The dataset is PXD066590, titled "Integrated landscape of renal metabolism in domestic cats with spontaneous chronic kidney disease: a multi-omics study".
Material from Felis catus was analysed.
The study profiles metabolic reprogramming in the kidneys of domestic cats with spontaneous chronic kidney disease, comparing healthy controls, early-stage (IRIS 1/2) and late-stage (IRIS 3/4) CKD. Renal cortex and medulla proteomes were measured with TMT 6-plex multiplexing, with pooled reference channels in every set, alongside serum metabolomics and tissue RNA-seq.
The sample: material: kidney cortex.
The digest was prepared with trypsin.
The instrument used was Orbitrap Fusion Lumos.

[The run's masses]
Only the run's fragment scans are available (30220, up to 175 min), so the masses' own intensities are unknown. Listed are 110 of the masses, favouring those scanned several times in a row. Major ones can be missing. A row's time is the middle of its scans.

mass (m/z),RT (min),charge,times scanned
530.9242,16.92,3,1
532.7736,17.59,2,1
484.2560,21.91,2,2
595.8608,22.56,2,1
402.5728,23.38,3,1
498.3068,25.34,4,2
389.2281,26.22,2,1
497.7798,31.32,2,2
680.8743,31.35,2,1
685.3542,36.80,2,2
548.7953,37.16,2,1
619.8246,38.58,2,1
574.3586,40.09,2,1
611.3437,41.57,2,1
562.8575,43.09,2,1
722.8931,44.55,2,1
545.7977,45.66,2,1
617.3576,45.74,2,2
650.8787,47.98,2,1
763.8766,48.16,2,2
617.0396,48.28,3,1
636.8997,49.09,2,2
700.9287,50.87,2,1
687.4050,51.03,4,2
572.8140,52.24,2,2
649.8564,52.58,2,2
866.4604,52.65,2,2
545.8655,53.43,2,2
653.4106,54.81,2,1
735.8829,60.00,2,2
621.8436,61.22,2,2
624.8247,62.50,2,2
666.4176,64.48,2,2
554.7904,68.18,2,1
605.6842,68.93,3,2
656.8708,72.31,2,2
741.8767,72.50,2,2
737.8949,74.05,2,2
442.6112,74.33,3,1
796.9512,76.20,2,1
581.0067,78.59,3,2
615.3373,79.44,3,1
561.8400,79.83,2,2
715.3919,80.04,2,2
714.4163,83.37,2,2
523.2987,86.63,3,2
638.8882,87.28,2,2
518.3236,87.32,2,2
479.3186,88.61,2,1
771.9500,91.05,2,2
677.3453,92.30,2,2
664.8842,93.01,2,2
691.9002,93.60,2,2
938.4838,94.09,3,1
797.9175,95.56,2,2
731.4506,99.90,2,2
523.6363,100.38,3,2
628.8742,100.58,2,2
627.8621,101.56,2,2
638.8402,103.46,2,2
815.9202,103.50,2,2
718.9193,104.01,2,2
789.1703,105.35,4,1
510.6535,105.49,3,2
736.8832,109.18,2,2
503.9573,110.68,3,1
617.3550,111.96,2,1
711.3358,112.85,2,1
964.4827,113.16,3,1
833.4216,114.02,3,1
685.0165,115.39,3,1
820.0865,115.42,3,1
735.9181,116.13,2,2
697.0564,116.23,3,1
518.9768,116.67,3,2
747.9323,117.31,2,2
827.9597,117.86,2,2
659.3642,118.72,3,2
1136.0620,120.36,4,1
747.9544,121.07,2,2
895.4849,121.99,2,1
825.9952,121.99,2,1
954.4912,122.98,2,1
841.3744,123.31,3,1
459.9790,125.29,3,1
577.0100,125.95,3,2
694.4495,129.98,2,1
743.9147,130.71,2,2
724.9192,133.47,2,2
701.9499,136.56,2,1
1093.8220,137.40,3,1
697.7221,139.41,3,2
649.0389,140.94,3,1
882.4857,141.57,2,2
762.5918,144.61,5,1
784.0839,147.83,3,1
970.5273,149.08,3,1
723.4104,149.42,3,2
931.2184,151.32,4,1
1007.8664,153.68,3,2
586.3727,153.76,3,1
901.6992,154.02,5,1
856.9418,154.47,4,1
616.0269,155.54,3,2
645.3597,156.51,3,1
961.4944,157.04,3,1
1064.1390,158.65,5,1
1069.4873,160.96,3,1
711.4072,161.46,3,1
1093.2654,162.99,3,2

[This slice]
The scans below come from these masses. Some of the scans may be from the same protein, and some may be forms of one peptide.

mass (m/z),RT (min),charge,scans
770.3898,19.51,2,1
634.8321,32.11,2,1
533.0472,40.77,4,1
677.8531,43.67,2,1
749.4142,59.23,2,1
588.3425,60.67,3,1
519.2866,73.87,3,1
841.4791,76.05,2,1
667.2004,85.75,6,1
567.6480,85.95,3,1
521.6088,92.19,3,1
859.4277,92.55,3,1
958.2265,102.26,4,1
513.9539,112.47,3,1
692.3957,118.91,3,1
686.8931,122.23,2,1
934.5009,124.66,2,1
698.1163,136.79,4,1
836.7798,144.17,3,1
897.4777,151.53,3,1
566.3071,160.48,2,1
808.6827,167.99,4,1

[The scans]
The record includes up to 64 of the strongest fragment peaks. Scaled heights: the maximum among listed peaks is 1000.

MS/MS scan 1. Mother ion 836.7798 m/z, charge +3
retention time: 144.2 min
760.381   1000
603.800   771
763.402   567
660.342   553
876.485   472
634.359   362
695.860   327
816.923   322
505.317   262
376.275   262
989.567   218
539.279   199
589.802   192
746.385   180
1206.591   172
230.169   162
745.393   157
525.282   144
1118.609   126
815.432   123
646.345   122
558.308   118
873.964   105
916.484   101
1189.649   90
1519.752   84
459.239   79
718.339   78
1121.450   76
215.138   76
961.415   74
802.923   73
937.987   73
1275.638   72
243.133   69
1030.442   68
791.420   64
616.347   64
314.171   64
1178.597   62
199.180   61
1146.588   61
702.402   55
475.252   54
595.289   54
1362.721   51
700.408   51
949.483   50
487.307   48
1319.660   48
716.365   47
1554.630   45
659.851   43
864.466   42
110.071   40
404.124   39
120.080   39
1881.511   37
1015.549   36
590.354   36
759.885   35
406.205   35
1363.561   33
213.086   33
Fragment matches: y1 +K(tmt) = 376.275 | y2 +E = 505.317 | y3 +E = 634.359 | y4 +E = 763.402 | y5 +L = 876.485 | y6 +L = 989.567 | y7 +E = 1118.609 | y8 +A = 1189.649 | b4 = 791.420 | b6 +TG = 949.483 | b6(2+) = 475.252 | b7(2+) +Q = 539.279 | b8 +E = 1206.591 | b8(2+) = 603.800 | b9(2+) +L = 660.342 | b10(2+) +A = 695.860 | b11 +E = 1519.752 | b11(2+) = 760.381 | b12(2+) +L = 816.923 | b14(2+) +LE = 937.987 | y2-H2O = 487.307 | y3-H2O = 616.347 | y4-H2O = 745.393 | b8-NH3(2+) = 595.289 | b13-H2O(2+) = 864.466 | a8 = 1178.597 | internal EL-CO = 215.138 | internal EL = 243.133 | internal ELA = 314.171 | F immonium = 120.080 | cleaved tag = 230.169
Peptide: (tmt)-RFEETGQELAELLEEEK(tmt)
Probability correct: 0.99
Source protein: ARF like GTPase 3 (ARL3, A0ABI7XCL9)

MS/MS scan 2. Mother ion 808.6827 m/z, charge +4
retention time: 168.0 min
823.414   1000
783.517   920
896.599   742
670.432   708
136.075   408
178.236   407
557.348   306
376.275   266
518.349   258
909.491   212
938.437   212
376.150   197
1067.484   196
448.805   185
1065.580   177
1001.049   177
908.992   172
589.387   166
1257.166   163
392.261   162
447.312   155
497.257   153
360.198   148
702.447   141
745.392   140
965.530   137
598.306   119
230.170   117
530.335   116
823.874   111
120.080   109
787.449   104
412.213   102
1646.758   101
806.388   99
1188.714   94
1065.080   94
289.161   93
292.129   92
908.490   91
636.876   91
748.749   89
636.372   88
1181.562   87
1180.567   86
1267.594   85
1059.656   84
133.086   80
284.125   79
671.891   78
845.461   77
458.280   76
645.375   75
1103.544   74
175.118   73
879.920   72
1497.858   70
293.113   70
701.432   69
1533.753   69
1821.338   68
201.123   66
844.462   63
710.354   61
Fragment matches: y1 +R = 175.118 | y2 +N = 289.161 | y3 +A = 360.198 | y4 +H = 497.257 | y5 +T = 598.306 | y7 +PQ = 823.414 | y7(2+) = 412.213 | y8 +D = 938.437 | y9 +E = 1067.484 | y10 +L = 1180.567 | y11 +S = 1267.594 | y16(2+) = 879.920 | b2 +(tmt)-DL = 458.280 | b3 +V = 557.348 | b4 +I = 670.432 | b5 +L = 783.517 | b6 +L = 896.599 | b7 +Y = 1059.656 | b8 +E = 1188.714 | y7-NH3 = 806.388 | internal LS = 201.123 | internal SGF = 292.129 | internal YE = 293.113 | F immonium = 120.080 | Y immonium = 136.075 | cleaved tag = 230.170 | y10 isotope = 1181.562
Peptide: (tmt)-DLVILLYETALLSSGFSLEDPQTHANR
Probability correct: 0.99
Source protein: Heat shock protein 90 alpha family class A member 1 (HSP90AA1, A0ABI7XXT9)

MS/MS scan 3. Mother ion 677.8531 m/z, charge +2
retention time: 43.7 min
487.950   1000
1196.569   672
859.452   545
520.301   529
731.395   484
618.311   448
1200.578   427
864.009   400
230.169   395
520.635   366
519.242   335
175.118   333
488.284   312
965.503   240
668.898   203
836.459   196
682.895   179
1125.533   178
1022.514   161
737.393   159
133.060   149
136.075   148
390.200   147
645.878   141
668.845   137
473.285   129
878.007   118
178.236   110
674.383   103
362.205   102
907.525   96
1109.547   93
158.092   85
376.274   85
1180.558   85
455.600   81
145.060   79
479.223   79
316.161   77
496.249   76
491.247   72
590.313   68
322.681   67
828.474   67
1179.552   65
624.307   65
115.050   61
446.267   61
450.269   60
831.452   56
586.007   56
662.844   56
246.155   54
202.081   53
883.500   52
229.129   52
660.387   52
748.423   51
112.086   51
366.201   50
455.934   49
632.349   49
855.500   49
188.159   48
Fragment matches: y1 +R = 175.118 | y2 +A = 246.155 | y4 +YS = 496.249 | y5 +Q = 624.307 | y6 +L = 737.393 | y7 +V = 836.459 | y8 +E = 965.503 | b1 +(tmt)-C(cam) = 390.200 | b2 +E = 519.242 | b3 +V = 618.311 | b4 +L = 731.395 | b5 +Q = 859.452 | b6 +Y = 1022.514 | b7 +S = 1109.547 | y1-NH3 = 158.092 | y2-NH3 = 229.129 | y3-NH3 = 316.161 | y4-NH3 = 479.223 | a1 = 362.205 | a2 = 491.247 | a3 = 590.313 | a5 = 831.452 | p-H2O(2+) = 668.845 | R-NH3 immonium = 112.086 | Y immonium = 136.075 | cleaved tag = 230.169
Peptide: (tmt)-C(cam)EVLQYSAR
Probability correct: 0.99
Source protein: NADH dehydrogenase [ubiquinone] 1 alpha subcomplex subunit 10, mitochondrial (NDUFA10, A0ABI7X5N5)

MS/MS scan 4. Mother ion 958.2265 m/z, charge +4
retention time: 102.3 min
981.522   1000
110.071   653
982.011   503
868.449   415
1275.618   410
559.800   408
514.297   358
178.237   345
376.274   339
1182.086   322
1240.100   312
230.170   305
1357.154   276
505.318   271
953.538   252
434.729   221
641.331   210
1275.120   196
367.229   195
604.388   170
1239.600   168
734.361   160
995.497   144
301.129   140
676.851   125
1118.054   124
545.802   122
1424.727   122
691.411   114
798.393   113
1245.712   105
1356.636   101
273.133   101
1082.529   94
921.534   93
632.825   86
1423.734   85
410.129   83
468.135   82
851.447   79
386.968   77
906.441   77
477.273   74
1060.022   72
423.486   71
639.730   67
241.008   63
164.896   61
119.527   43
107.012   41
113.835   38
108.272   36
Fragment matches: y1 +K(tmt) = 376.274 | y2 +E = 505.318 | y3 +V = 604.388 | y4 +S = 691.411 | y5 +C(cam) = 851.447 | y7 +GS = 995.497 | y8 +S = 1082.529 | y11 +VEL = 1423.734 | y19(2+) = 1118.054 | y21(2+) +GA = 1182.086 | y22(2+) +D = 1239.600 | y23(2+) +A = 1275.120 | b1 +(tmt)-H = 367.229 | b2 +F = 514.297 | b6 = 868.449 | b6(2+) = 434.729 | b8(2+) +IH = 559.800 | b9(2+) +Y = 641.331 | b10(2+) +A = 676.851 | b11(2+) +D = 734.361 | b13(2+) +GA = 798.393 | internal HY-CO = 273.133 | internal HY = 301.129 | H immonium = 110.071 | cleaved tag = 230.170 | y22(2+) isotope = 1240.100 | y23(2+) isotope = 1275.618 | y11 isotope = 1424.727
Peptide: (tmt)-HFPEAGIHYADGATGDGRPLDVELSGSC(cam)SVEK(tmt)
Probability correct: 0.99
Source protein: NADH dehydrogenase [ubiquinone] 1 alpha subcomplex subunit 10, mitochondrial (NDUFA10, A0ABI7X5N5)

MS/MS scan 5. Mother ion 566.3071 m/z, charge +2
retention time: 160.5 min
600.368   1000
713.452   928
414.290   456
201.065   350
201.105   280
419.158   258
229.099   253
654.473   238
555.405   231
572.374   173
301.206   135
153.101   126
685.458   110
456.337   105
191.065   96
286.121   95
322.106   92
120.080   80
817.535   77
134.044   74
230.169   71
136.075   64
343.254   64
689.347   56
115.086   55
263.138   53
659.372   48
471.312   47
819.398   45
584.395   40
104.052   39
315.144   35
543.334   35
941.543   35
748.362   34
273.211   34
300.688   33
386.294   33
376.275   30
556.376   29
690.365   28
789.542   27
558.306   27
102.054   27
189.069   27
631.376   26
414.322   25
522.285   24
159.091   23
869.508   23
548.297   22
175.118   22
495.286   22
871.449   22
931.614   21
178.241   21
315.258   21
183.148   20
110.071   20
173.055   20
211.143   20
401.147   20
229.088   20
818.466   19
Fragment matches: y1 +D = 134.044 | y2 +G = 191.065 | y3 +M = 322.106 | y4 +P = 419.158 | b1 +(tmt)-A = 301.206 | b2 +L = 414.290 | b3 +W = 600.368 | b4 +L = 713.452 | b6 +PM = 941.543 | y2-H2O = 173.055 | y4-H2O = 401.147 | a1 = 273.211 | a2 = 386.294 | a3 = 572.374 | a4 = 685.458 | internal LP-CO = 183.148 | internal MG = 189.069 | internal PM-CO = 201.105 | internal LP = 211.143 | internal PM = 229.099 | internal PMG = 286.121 | M immonium = 104.052 | W immonium = 159.091 | cleaved tag = 230.169
Peptide: (tmt)-ALWLPMGD
Probability correct: 0.99
Source protein: Aldehyde dehydrogenase family 16 member A1 (ALDH16A1, A0ABI7Z9S8)

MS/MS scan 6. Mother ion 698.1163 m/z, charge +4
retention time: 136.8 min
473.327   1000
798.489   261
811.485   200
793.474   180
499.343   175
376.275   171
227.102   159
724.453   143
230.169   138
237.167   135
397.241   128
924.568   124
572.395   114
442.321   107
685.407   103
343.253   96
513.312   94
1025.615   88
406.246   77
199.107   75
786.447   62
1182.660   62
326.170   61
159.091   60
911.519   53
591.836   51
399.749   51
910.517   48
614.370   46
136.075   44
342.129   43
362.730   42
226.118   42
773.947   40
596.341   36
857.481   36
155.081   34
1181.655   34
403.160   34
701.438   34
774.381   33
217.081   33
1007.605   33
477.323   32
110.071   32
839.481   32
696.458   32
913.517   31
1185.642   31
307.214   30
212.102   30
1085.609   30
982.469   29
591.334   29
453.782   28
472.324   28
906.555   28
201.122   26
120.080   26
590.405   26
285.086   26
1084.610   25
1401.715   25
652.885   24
Fragment matches: y1 +K(tmt) = 376.275 | y2 +P = 473.327 | y2(2+) = 237.167 | y3 +V = 572.395 | y4 +E = 701.438 | y5 +P = 798.489 | y5(2+) = 399.749 | y6 +D = 913.517 | b1 +(tmt)-L = 343.253 | b2 +V = 442.321 | b3 +G = 499.343 | b5 +PQ = 724.453 | b6 +S = 811.485 | b7 +I = 924.568 | b8 +T = 1025.615 | b9 +C(cam) = 1185.642 | b11 +SE = 1401.715 | b6-H2O = 793.474 | b7-H2O = 906.555 | b8-H2O = 1007.605 | a5 = 696.458 | internal GP = 155.081 | internal PE-CO = 199.107 | internal SI = 201.122 | internal SE = 217.081 | internal PQ = 226.118 | internal PE = 227.102 | internal PEV = 326.170 | internal DPE = 342.129 | internal TWD = 403.160 | W immonium = 159.091 | cleaved tag = 230.169
Peptide: (tmt)-LVGPQSITC(cam)SESTTWDPEVPK(tmt)
Probability correct: 0.99
Source protein: Sushi domain-containing protein (A0ABI7W889)

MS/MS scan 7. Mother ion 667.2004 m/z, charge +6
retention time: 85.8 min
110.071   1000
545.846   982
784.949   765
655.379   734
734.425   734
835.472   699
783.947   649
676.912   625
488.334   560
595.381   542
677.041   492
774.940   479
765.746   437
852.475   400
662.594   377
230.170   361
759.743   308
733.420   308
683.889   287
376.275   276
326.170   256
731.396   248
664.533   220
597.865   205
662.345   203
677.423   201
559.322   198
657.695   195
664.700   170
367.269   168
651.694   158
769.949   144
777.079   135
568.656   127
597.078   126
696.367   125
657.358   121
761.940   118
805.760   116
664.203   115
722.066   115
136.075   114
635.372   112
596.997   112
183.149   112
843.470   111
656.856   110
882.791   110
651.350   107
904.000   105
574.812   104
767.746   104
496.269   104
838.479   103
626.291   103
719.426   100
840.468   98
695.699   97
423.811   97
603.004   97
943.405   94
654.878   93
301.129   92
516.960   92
Fragment matches: y1 +K(tmt) = 376.275 | y2(2+) +K(tmt) = 367.269 | y3(2+) +I = 423.811 | y4(2+) +E = 488.334 | y5(2+) +D = 545.846 | y6(2+) +V = 595.381 | y7(2+) +Y = 676.912 | y8(2+) +D = 734.425 | y9(2+) +T = 784.949 | y10(2+) +T = 835.472 | y11(2+) +H = 904.000 | y11(3+) = 603.004 | y12(3+) +Y = 657.358 | y13(3+) +D = 695.699 | y15(3+) +PI = 765.746 | b2 +(tmt)-HE = 496.269 | b6(2+) = 597.865 | b7(2+) +N(deam) = 655.379 | b8(2+) +G = 683.889 | b9(2+) +V = 733.420 | b10(2+) +T = 783.947 | b11(2+) +H = 852.475 | b11(3+) = 568.656 | b14(3+) +PID = 677.041 | b15(3+) +Y = 731.396 | b16(3+) +H = 777.079 | b19(3+) +TTD = 882.791 | b10-H2O(2+) = 774.940 | b11-H2O(2+) = 843.470 | p-H2O(6+) = 664.203 | internal YH = 301.129 | internal PID = 326.170 | internal PIDYH = 626.291 | H immonium = 110.071 | Y immonium = 136.075 | cleaved tag = 230.170 | y12(3+) isotope = 657.695
Peptide: (tmt)-HEVLK(tmt)EN(deam)GVTHPIDYHTTDYVDEIK(tmt)K(tmt)
Probability correct: 0.99
Source protein: Enoyl reductase (ER) domain-containing protein (VAT1, A0ABI7WPM1)

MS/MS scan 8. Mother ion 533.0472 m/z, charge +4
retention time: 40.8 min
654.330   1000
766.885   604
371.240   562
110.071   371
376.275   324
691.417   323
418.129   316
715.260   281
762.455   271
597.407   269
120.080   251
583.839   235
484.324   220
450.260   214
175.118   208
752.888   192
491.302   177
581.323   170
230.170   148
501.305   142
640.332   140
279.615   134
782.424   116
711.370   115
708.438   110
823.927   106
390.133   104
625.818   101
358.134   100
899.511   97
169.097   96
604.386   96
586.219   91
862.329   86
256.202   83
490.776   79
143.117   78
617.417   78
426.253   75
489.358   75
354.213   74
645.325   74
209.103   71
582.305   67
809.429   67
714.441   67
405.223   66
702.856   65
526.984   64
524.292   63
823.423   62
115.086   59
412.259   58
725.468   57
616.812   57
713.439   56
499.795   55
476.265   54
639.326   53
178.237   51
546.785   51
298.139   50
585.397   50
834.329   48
Fragment matches: y1 +R = 175.118 | y3 +PV = 371.240 | y4 +L = 484.324 | y5 +L = 597.407 | y6 +Q = 725.468 | b3 +(tmt)-VHD = 581.323 | b7(2+) = 546.785 | b8(2+) +A = 582.305 | b9(2+) +S = 625.818 | b10(2+) +G = 654.330 | b11(2+) +P = 702.856 | b12(2+) +Q = 766.885 | b13(2+) +L = 823.423 | y3-NH3 = 354.213 | y6-NH3 = 708.438 | y15-NH3(2+) = 823.927 | b9-H2O(2+) = 616.812 | b10-H2O(2+) = 645.325 | internal PEA = 298.139 | H immonium = 110.071 | cleaved tag = 230.170
Peptide: (tmt)-VHDERPEASGPQLLPVR
Probability correct: 0.99
Source protein: NAD kinase 2, mitochondrial (NADK2, A0ABI7YD83)

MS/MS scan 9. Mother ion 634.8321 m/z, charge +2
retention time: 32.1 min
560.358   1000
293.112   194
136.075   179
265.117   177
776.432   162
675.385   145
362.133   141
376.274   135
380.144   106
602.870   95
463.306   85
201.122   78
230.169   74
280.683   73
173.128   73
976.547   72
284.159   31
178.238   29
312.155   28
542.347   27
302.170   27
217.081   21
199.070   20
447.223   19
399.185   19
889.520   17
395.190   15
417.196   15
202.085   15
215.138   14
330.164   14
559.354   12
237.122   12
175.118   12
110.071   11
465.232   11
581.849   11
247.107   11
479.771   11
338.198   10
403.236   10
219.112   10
Fragment matches: y1 +K(tmt) = 376.274 | y2 +S = 463.306 | y3 +P = 560.358 | y4 +D = 675.385 | y4(2+) = 338.198 | y5 +T = 776.432 | y6 +L = 889.520 | y7 +S = 976.547 | b2 +YE = 293.112 | b3 +S = 380.144 | y3-H2O = 542.347 | y7-H2O(2+) = 479.771 | b3-H2O = 362.133 | a2 = 265.117 | internal SL-CO = 173.128 | internal ES-H2O = 199.070 | internal SL = 201.122 | internal LT = 215.138 | internal ES = 217.081 | internal SLT-H2O = 284.159 | internal SLT = 302.170 | internal ESL-H2O = 312.155 | internal ESL = 330.164 | internal SLTD = 417.196 | Y immonium = 136.075 | cleaved tag = 230.169
Peptide: YESLTDPSK(tmt)
Probability correct: 0.99
Source protein: Heat shock protein 90 alpha family class A member 1 (HSP90AA1, A0ABI7XXT9)

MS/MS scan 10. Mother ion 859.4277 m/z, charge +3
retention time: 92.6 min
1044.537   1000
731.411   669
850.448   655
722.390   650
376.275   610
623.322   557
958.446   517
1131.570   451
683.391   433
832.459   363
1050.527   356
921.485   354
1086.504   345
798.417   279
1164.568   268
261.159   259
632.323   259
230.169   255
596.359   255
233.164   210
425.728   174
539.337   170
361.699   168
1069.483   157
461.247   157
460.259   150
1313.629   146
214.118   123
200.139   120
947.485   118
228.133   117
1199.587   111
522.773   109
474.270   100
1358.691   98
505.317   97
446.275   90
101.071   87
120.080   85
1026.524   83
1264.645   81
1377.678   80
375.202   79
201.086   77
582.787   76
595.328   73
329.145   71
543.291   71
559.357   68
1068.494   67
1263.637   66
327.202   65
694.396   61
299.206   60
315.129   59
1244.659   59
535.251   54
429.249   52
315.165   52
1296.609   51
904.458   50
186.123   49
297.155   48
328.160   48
Fragment matches: y1 +K(tmt) = 376.275 | y2 +Y = 539.337 | y3 +G = 596.359 | y4 +S = 683.391 | y5 +D = 798.417 | y6 +C(cam) = 958.446 | y7 +Q = 1086.504 | y8 +I = 1199.587 | y9 +N = 1313.629 | b2 +(tmt)-TE = 460.259 | b3 +Y = 623.322 | b4 +V = 722.390 | b5 +Q = 850.448 | b6 +A = 921.485 | b7 +E = 1050.527 | b8 +N = 1164.568 | b9 +V = 1263.637 | b10 +N = 1377.678 | y7-H2O = 1068.494 | y7-NH3 = 1069.483 | y9-NH3 = 1296.609 | b6-NH3 = 904.458 | a3 = 595.328 | a4 = 694.396 | internal NV-CO = 186.123 | internal VQ-CO = 200.139 | internal AE = 201.086 | internal NV = 214.118 | internal VQ = 228.133 | internal AEN = 315.129 | internal VNI = 327.202 | internal NVN = 328.160 | internal QAE = 329.145 | Q immonium = 101.071 | cleaved tag = 230.169 | b9 isotope = 1264.645
Peptide: (tmt)-TEYVQAENVNIQC(cam)DSGYK(tmt)
Probability correct: 0.99
Source protein: Sushi domain-containing protein (A0ABI7W889)

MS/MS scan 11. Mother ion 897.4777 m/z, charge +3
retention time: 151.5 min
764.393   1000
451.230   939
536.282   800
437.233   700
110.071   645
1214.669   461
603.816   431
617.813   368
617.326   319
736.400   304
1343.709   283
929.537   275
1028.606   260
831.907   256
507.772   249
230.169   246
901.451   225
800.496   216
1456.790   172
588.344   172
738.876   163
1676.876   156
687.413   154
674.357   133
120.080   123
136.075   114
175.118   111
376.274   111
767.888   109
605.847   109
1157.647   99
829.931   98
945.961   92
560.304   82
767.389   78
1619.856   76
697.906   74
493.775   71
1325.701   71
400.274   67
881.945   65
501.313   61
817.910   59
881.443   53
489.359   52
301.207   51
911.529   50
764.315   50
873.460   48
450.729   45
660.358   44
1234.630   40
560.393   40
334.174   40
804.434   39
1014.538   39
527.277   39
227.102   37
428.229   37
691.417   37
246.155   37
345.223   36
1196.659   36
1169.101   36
Fragment matches: y1 +R = 175.118 | y2 +A = 246.155 | y3 +V = 345.223 | y5 +GV = 501.313 | y6 +S = 588.344 | y7 +V = 687.413 | y8 +L = 800.496 | y9 +E = 929.537 | y10 +V = 1028.606 | y11 +E = 1157.647 | y12 +G = 1214.669 | y13 +E = 1343.709 | y14 +L = 1456.790 | y15 +Y = 1619.856 | y16 +G = 1676.876 | b1 +(tmt)-A = 301.207 | b2 +V = 400.274 | b3 +C(cam) = 560.304 | b4 +G = 617.326 | b5 +F = 764.393 | b6 +H = 901.451 | b6(2+) = 451.230 | b7 +L = 1014.538 | b7(2+) = 507.772 | b8(2+) +G = 536.282 | b9 +Y = 1234.630 | b9(2+) = 617.813 | b10(2+) +L = 674.357 | b11(2+) +E = 738.876 | b12(2+) +G = 767.389 | b13(2+) +E = 831.907 | b14(2+) +V = 881.443 | b15(2+) +E = 945.961 | y9-H2O = 911.529 | y12-H2O = 1196.659 | y13-H2O = 1325.701 | y16-H2O(2+) = 829.931 | b8-H2O(2+) = 527.277 | a5 = 736.400 | a6 = 873.460 | internal LGY = 334.174 | H immonium = 110.071 | F immonium = 120.080 | Y immonium = 136.075 | cleaved tag = 230.169 | b12(2+) isotope = 767.888 | b14(2+) isotope = 881.945
Peptide: (tmt)-AVC(cam)GFHLGYLEGEVELVSGVVAR
Probability correct: 0.99
Source protein: Enoyl reductase (ER) domain-containing protein (VAT1, A0ABI7WPM1)

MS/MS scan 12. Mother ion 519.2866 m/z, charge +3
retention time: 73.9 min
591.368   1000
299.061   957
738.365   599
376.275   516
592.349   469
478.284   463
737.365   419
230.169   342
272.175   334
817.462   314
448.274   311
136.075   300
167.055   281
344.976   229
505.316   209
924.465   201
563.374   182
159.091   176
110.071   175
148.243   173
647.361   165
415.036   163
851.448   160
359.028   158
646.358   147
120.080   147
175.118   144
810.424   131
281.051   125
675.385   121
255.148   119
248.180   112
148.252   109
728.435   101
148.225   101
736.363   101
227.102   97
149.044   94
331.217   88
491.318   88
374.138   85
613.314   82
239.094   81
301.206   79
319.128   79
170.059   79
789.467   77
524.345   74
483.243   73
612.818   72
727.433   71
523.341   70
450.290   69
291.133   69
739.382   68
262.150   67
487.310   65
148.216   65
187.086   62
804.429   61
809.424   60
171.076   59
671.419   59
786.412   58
Fragment matches: y1 +K(tmt) = 376.275 | y2 +E = 505.316 | y3 +S = 592.349 | y4 +M(ox) = 739.382 | y6(2+) +PE = 483.243 | y8(2+) +FL = 613.314 | b1 +(tmt)-T = 331.217 | b2 +F = 478.284 | b3 +L = 591.368 | b5 +PE = 817.462 | y2-H2O = 487.310 | y4-CH4SO = 675.385 | y5-CH4SO = 804.429 | a2 = 450.290 | a3 = 563.374 | a5 = 789.467 | internal PEM(ox) = 374.138 | F immonium = 120.080 | cleaved tag = 230.169
Peptide: (tmt)-TFLPEM(ox)SEK(tmt)
Probability correct: 0.99
Source protein: NADH dehydrogenase [ubiquinone] 1 alpha subcomplex subunit 10, mitochondrial (NDUFA10, A0ABI7X5N5)

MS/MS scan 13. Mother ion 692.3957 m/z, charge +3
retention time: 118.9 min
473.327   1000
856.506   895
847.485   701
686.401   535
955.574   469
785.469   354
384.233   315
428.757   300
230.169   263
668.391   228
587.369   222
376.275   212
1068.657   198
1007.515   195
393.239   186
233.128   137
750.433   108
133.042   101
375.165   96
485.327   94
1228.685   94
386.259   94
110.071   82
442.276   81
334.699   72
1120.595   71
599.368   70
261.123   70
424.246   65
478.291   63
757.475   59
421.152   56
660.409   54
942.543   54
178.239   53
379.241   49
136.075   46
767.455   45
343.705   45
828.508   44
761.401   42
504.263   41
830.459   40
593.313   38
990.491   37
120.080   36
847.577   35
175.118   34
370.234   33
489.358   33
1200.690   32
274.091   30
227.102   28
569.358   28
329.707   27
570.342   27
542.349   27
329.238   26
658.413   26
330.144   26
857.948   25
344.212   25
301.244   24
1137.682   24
Fragment matches: y1 +K(tmt) = 376.275 | y2 +P = 473.327 | y3 +N = 587.369 | y4 +Y = 750.433 | y5 +P = 847.485 | y5(2+) = 424.246 | y6 +C(cam) = 1007.515 | y6(2+) = 504.263 | y7 +L = 1120.595 | b2 +(tmt)-GV = 386.259 | b3 +V = 485.327 | b4 +G = 542.349 | b5 +G = 599.368 | b6 +S = 686.401 | b7 +V = 785.469 | b8 +A = 856.506 | b9 +V = 955.574 | b10 +L = 1068.657 | b11 +C(cam) = 1228.685 | y3-H2O = 569.358 | y3-NH3 = 570.342 | y5-NH3 = 830.459 | y6-NH3 = 990.491 | b6-H2O = 668.391 | b7-H2O = 767.455 | a7 = 757.475 | a8 = 828.508 | a11 = 1200.690 | internal PY-CO = 233.128 | internal PY = 261.123 | internal PYN = 375.165 | internal C(cam)PY = 421.152 | C(cam) immonium = 133.042 | Y immonium = 136.075 | cleaved tag = 230.169
Peptide: (tmt)-GVVGGSVAVLC(cam)PYNPK(tmt)
Probability correct: 0.99
Source protein: Polymeric immunoglobulin receptor (PIGR, A0ABI7W8F2)

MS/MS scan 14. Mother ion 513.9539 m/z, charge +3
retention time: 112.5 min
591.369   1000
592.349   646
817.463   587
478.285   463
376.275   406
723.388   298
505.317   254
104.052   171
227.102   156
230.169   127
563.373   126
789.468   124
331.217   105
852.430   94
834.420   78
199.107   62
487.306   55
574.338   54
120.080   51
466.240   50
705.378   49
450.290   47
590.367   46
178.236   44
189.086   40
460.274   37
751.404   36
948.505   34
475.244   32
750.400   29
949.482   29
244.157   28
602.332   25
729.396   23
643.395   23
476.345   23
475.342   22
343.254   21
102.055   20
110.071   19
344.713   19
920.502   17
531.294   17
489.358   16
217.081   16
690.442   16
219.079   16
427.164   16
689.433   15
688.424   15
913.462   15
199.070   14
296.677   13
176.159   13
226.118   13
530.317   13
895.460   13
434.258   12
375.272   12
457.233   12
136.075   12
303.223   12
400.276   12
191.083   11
Against scan 12, the neutral mass is about 16.00 Da lighter. Shared peaks include scan 12's b1, b2, b3, b5, y1, y2 and y3. Shifted by that mass, divided by the ion's charge: scan 12's y4 to 723.388, y6(2+) to 475.244.
Fragment matches: y1 +K(tmt) = 376.275 | y2 +E = 505.317 | y3 +S = 592.349 | y3(2+) = 296.677 | y4 +M = 723.388 | y5 +E = 852.430 | y6 +P = 949.482 | y6(2+) = 475.244 | b1 +(tmt)-T = 331.217 | b2 +F = 478.285 | b3 +L = 591.369 | b4 +P = 688.424 | b5 +E = 817.463 | b6 +M = 948.505 | y2-H2O = 487.306 | y2-H2O(2+) = 244.157 | y3-H2O = 574.338 | y4-H2O = 705.378 | y5-H2O = 834.420 | y6-H2O(2+) = 466.240 | b2-H2O = 460.274 | a1 = 303.223 | a2 = 450.290 | a3 = 563.373 | a5 = 789.468 | a6 = 920.502 | internal SE-CO = 189.086 | internal MS-CO = 191.083 | internal SE-H2O = 199.070 | internal PE-CO = 199.107 | internal SE = 217.081 | internal MS = 219.079 | internal PE = 227.102 | E immonium = 102.055 | M immonium = 104.052 | F immonium = 120.080 | cleaved tag = 230.169
Peptide: (tmt)-TFLPEMSEK(tmt)
Probability correct: 0.99
Source protein: NADH dehydrogenase [ubiquinone] 1 alpha subcomplex subunit 10, mitochondrial (NDUFA10, A0ABI7X5N5)

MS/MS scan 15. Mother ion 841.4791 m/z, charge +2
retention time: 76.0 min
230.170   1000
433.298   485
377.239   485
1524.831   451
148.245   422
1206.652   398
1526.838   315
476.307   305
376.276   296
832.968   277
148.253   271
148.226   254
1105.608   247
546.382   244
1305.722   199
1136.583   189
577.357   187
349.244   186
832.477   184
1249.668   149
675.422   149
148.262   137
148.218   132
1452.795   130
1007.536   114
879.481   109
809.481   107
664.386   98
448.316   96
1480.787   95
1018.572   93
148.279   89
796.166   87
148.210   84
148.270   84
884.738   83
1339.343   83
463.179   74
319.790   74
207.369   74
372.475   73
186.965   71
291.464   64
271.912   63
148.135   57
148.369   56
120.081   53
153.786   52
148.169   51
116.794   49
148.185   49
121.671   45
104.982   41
Fragment matches: y1 +K(tmt) = 376.276 | y2 +G = 433.298 | y3 +L = 546.382 | y4 +E = 675.422 | y7 +NTQ = 1018.572 | y8 +S = 1105.608 | y9 +T = 1206.652 | y10 +V = 1305.722 | b1 +(tmt)-F = 377.239 | b2 +V = 476.307 | b3 +T = 577.357 | b4 +S = 664.386 | b6 +NT = 879.481 | b7 +Q = 1007.536 | b8 +E = 1136.583 | b9 +L = 1249.668 | a1 = 349.244 | a2 = 448.316 | p-H2O(2+) = 832.477 | p-NH3(2+) = 832.968 | F immonium = 120.081 | cleaved tag = 230.170
Peptide: (tmt)-FVTSNTQELGK(tmt)
Probability correct: 0.99
Source protein: Arsenite-resistance protein 2 (SRRT, A0ABI7W8R1)

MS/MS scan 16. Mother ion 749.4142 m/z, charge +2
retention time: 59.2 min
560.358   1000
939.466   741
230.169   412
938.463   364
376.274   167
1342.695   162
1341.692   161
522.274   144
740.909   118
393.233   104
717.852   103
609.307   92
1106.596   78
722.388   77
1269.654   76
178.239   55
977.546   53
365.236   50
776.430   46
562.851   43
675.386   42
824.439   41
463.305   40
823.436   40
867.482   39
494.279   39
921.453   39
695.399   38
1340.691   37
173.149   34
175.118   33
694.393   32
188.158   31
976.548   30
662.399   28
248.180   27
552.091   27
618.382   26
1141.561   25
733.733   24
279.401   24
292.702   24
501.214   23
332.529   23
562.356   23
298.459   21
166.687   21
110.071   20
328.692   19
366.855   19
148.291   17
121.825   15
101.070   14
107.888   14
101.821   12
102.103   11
Compared with scan 9, the neutral mass is about 229.16 Da heavier. Shared peaks include scan 9's y1, y2, y3, y4, y5 and y7. Shifted by that mass: scan 9's b2 to 522.274, b3 to 609.307.
Fragment matches: y1 +K(tmt) = 376.274 | y2 +S = 463.305 | y3 +P = 560.358 | y4 +D = 675.386 | y5 +T = 776.430 | y7 +SL = 976.548 | b1 +(tmt)-Y = 393.233 | b2 +E = 522.274 | b3 +S = 609.307 | b4 +L = 722.388 | b5 +T = 823.436 | b6 +D = 938.463 | a1 = 365.236 | a2 = 494.279 | a4 = 694.393 | cleaved tag = 230.169 | b5 isotope = 824.439
Peptide: (tmt)-YESLTDPSK(tmt)
Probability correct: 0.99
Source protein: Heat shock protein 90 alpha family class A member 1 (HSP90AA1, A0ABI7XXT9)

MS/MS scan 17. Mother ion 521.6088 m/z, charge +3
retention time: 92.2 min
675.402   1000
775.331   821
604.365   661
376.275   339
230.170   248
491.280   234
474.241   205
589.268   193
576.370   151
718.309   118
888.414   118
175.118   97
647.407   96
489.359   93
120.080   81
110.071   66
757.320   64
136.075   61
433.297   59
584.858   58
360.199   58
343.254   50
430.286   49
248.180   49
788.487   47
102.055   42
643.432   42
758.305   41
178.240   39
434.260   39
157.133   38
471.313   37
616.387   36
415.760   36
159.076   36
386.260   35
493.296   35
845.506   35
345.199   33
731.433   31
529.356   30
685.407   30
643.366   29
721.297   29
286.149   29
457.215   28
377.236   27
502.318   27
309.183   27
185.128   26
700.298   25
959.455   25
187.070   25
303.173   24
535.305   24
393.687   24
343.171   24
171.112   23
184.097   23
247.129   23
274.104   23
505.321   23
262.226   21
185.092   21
Fragment matches: y1 +R = 175.118 | y2 +Q = 303.173 | y3 +G = 360.199 | y4 +N = 474.241 | y5 +D = 589.268 | y6 +E = 718.309 | y7 +G = 775.331 | y8 +I = 888.414 | y9 +A = 959.455 | b1 +(tmt)-F = 377.236 | b2 +G = 434.260 | b3 +G = 491.280 | b4 +L = 604.365 | b5 +A = 675.402 | b6 +I = 788.487 | b7 +G = 845.506 | y2-NH3 = 286.149 | y3-NH3 = 343.171 | y4-NH3 = 457.215 | y6-H2O = 700.298 | y7-H2O = 757.320 | y7-NH3 = 758.305 | a4 = 576.370 | a5 = 647.407 | internal LA-CO = 157.133 | internal GE-CO = 159.076 | internal GL = 171.112 | internal LA = 185.128 | internal GE = 187.070 | E immonium = 102.055 | F immonium = 120.080 | cleaved tag = 230.170
Peptide: (tmt)-FGGLAIGEDNGQR
Probability correct: 0.99
Source protein: Alkylglycerone-phosphate synthase (AGPS, A0ABI7ZJI6)

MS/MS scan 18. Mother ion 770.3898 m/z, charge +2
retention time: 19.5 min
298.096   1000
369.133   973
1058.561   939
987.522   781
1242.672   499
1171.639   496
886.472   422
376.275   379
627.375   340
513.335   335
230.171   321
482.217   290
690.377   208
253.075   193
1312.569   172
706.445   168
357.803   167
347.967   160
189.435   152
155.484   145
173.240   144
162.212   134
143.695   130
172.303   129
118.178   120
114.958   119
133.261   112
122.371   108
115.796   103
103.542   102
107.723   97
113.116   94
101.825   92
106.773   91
Fragment matches: y1 +K(tmt) = 376.275 | y2 +H = 513.335 | y3 +N = 627.375 | y5 +C(cam)V = 886.472 | y6 +T = 987.522 | y7 +A = 1058.561 | y8 +L = 1171.639 | y9 +A = 1242.672 | y10(2+) +H = 690.377 | b2 +C(cam)H = 298.096 | b3 +A = 369.133 | b4 +L = 482.217 | cleaved tag = 230.171
Peptide: C(cam)HALATC(cam)VNHK(tmt)
Probability correct: 0.99
Source protein: Uromodulin (UMOD, A0ABI7Z939)

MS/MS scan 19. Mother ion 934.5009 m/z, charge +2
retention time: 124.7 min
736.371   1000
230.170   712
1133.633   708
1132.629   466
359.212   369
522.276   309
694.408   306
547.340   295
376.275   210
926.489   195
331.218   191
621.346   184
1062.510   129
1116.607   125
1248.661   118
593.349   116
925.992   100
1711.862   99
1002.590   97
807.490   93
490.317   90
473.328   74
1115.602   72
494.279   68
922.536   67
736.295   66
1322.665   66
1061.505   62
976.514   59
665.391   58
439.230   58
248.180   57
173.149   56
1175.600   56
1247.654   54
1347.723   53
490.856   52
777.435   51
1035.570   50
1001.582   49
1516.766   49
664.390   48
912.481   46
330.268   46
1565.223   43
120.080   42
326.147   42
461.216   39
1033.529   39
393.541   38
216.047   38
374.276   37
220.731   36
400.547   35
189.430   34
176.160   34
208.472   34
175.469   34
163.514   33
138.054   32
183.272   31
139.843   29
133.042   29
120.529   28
Fragment matches: y1 +K(tmt) = 376.275 | y2 +N = 490.317 | y3 +G = 547.340 | y4 +F = 694.408 | y5 +I = 807.490 | y7 +NN = 1035.570 | y8 +P = 1132.629 | y9 +D = 1247.654 | b1 +(tmt)-E = 359.212 | b2 +Y = 522.276 | b3 +V = 621.346 | b4 +D = 736.371 | b7 +PNN = 1061.505 | y8-NH3 = 1115.602 | a1 = 331.218 | a2 = 494.279 | a3 = 593.349 | p-NH3(2+) = 925.992 | internal PNN = 326.147 | internal PNNI = 439.230 | F immonium = 120.080 | cleaved tag = 230.170 | p-NH3(2+) isotope = 926.489
Peptide: (tmt)-EYVDPNNIFGNK(tmt)
Probability correct: 0.99
Source protein: Alkylglycerone-phosphate synthase (AGPS, A0ABI7ZJI6)

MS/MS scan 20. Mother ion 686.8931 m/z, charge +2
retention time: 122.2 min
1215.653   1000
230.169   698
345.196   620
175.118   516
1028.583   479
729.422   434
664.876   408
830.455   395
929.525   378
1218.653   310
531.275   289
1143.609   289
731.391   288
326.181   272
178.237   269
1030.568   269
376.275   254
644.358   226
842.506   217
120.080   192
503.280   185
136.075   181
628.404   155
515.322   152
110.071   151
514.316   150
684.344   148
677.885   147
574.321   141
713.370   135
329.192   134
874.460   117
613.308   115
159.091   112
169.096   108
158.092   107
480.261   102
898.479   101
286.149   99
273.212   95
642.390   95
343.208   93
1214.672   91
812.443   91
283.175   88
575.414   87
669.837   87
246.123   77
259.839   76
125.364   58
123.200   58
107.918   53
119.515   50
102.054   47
Fragment matches: y1 +R = 175.118 | y3 +PA = 343.208 | y6 +VVT = 642.390 | y7 +S = 729.422 | y8 +I = 842.506 | y9 +W = 1028.583 | b1 +(tmt)-D = 345.196 | b2 +W = 531.275 | b3 +I = 644.358 | b4 +S = 731.391 | b5 +V = 830.455 | b6 +V = 929.525 | b7 +T = 1030.568 | y1-NH3 = 158.092 | y3-NH3 = 326.181 | b5-H2O = 812.443 | a2 = 503.280 | p-H2O(2+) = 677.885 | internal PA = 169.096 | W immonium = 159.091 | cleaved tag = 230.169
Peptide: (tmt)-DWISVVTPAR
Probability correct: 0.99
Source protein: Uromodulin (UMOD, A0ABI7Z939)

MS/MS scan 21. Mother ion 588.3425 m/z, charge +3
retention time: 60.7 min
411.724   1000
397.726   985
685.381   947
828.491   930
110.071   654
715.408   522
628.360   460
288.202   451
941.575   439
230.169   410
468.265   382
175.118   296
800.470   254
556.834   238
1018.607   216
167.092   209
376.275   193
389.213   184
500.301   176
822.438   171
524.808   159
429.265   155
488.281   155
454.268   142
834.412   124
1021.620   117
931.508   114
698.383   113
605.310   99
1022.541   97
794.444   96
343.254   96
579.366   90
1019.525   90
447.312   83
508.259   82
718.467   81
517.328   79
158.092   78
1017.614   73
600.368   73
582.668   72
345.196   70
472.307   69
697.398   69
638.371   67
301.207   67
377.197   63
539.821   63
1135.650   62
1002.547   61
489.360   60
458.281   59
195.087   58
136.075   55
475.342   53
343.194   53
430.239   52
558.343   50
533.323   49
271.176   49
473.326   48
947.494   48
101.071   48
Fragment matches: y1 +R = 175.118 | y2 +L = 288.202 | y4 +AE = 488.281 | y6 +QV = 715.408 | y7 +L = 828.491 | y8 +L = 941.575 | y9(2+) +H = 539.821 | y10 +G = 1135.650 | b1 +(tmt)-A = 301.207 | b2 +Q = 429.265 | b3 +A = 500.301 | b4 +Q = 628.360 | b5 +G = 685.381 | b6 +H = 822.438 | b6(2+) = 411.724 | b7(2+) +L = 468.265 | b8(2+) +L = 524.808 | b10(2+) +QV = 638.371 | y1-NH3 = 158.092 | y2-NH3 = 271.176 | y6-H2O = 697.398 | y6-NH3 = 698.383 | a3 = 472.307 | a4 = 600.368 | a6 = 794.444 | p-NH3(3+) = 582.668 | internal GH-CO = 167.092 | internal GH = 195.087 | Q immonium = 101.071 | H immonium = 110.071 | cleaved tag = 230.169
Peptide: (tmt)-AQAQGHLLQVAELR
Probability correct: 0.99
Source protein: Aldehyde dehydrogenase family 16 member A1 (ALDH16A1, A0ABI7Z9S8)
Looks chimeric with: (tmt)-ISQLEMAR (2+, m/z 588.83): y3 = 377.197 | b3 = 558.343 | b5 = 800.470 | y7 = 834.412 | b6 = 931.508 | b7 = 1002.547

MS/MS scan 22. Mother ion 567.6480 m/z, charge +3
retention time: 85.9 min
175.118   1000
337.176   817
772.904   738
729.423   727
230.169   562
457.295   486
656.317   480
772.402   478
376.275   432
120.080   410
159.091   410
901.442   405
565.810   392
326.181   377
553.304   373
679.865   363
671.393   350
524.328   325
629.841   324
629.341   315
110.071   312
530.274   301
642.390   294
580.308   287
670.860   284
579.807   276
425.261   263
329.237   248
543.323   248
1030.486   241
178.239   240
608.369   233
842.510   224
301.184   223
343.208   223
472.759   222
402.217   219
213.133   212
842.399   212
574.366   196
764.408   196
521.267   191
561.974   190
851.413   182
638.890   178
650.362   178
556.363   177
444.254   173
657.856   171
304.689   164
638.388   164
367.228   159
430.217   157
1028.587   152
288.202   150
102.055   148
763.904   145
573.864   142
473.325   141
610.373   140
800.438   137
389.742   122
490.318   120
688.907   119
Compared with scan 20, the neutral mass is about 328.15 Da heavier. Recurring here: scan 20's y1, y3, y6, y7, y8 and y9.
Fragment matches: y1 +R = 175.118 | y3 +PA = 343.208 | y4 +T = 444.254 | y5 +V = 543.323 | y6 +V = 642.390 | y7 +S = 729.423 | y8 +I = 842.510 | y9 +W = 1028.587 | y11(2+) +RD = 650.362 | b2 +(tmt)-GD = 402.217 | b4(2+) +RD = 337.176 | b5(2+) +W = 430.217 | b7(2+) +IS = 530.274 | b8(2+) +V = 579.807 | b9(2+) +V = 629.341 | b10(2+) +T = 679.865 | b12(2+) +PA = 763.904 | y3-NH3 = 326.181 | b4-NH3 = 656.317 | b5-NH3 = 842.399 | b7-H2O(2+) = 521.267 | b10-H2O(2+) = 670.860 | p-NH3(3+) = 561.974 | W immonium = 159.091 | cleaved tag = 230.169 | b8(2+) isotope = 580.308 | b9(2+) isotope = 629.841 | b12(2+) isotope = 764.408
Peptide: (tmt)-GDRDWISVVTPAR
Probability correct: 0.99
Source protein: Uromodulin (UMOD, A0ABI7Z939)

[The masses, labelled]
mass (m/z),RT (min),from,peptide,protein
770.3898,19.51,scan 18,C(cam)HALATC(cam)VNHK(tmt),UMOD
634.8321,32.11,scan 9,YESLTDPSK(tmt),HSP90AA1
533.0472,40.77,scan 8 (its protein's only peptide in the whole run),(tmt)-VHDERPEASGPQLLPVR,NADK2 (rests on one peptide)
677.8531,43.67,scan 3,(tmt)-C(cam)EVLQYSAR,NDUFA10
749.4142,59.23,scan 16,(tmt)-YESLTDPSK(tmt),HSP90AA1
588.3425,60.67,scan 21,(tmt)-AQAQGHLLQVAELR,ALDH16A1
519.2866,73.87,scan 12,(tmt)-TFLPEM(ox)SEK(tmt),NDUFA10
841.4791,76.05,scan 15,(tmt)-FVTSNTQELGK(tmt),SRRT
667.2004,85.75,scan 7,(tmt)-HEVLK(tmt)EN(deam)GVTHPIDYHTTDYVDEIK(tmt)K(tmt),VAT1
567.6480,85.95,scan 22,(tmt)-GDRDWISVVTPAR,UMOD
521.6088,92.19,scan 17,(tmt)-FGGLAIGEDNGQR,AGPS
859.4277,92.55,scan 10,(tmt)-TEYVQAENVNIQC(cam)DSGYK(tmt),Sushi domain-containing protein (A0ABI7W889)
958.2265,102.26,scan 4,(tmt)-HFPEAGIHYADGATGDGRPLDVELSGSC(cam)SVEK(tmt),NDUFA10
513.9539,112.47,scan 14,(tmt)-TFLPEMSEK(tmt),NDUFA10
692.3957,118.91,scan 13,(tmt)-GVVGGSVAVLC(cam)PYNPK(tmt),PIGR
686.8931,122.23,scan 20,(tmt)-DWISVVTPAR,UMOD
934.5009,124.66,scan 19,(tmt)-EYVDPNNIFGNK(tmt),AGPS
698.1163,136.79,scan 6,(tmt)-LVGPQSITC(cam)SESTTWDPEVPK(tmt),Sushi domain-containing protein (A0ABI7W889)
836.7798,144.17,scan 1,(tmt)-RFEETGQELAELLEEEK(tmt),ARL3
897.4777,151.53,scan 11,(tmt)-AVC(cam)GFHLGYLEGEVELVSGVVAR,VAT1
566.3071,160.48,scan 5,(tmt)-ALWLPMGD,ALDH16A1
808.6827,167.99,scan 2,(tmt)-DLVILLYETALLSSGFSLEDPQTHANR,HSP90AA1

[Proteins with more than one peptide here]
- Scans 2, 9 and 16: 2 peptides of Heat shock protein 90 alpha family class A member 1 (HSP90AA1, A0ABI7XXT9). These scans cover residues 116-124 and 717-743 of its 788 residues.
- Scans 3, 4, 12 and 14: 3 peptides of NADH dehydrogenase [ubiquinone] 1 alpha subcomplex subunit 10, mitochondrial (NDUFA10, A0ABI7X5N5). These scans cover residues 85-116 and 244-261 of its 455 residues.
- Scans 5 and 21: 2 peptides of Aldehyde dehydrogenase family 16 member A1 (ALDH16A1, A0ABI7Z9S8). These scans cover residues 638-651 and 795-802 of its 802 residues.
- Scans 6 and 10: 2 peptides of Sushi domain-containing protein (A0ABI7W889). These scans cover residues 104-142 of its 202 residues.
- Scans 7 and 11: 2 peptides of Enoyl reductase (ER) domain-containing protein (VAT1, A0ABI7WPM1). These scans cover residues 312-337 and 408-430 of its 479 residues.
- Scans 17 and 19: 2 peptides of Alkylglycerone-phosphate synthase (AGPS, A0ABI7ZJI6). These scans cover residues 548-560 and 701-712 of its 715 residues.
- Scans 18, 20 and 22: 3 peptides of Uromodulin (UMOD, A0ABI7Z939). These scans cover residues 122-132 and 374-386 of its 642 residues.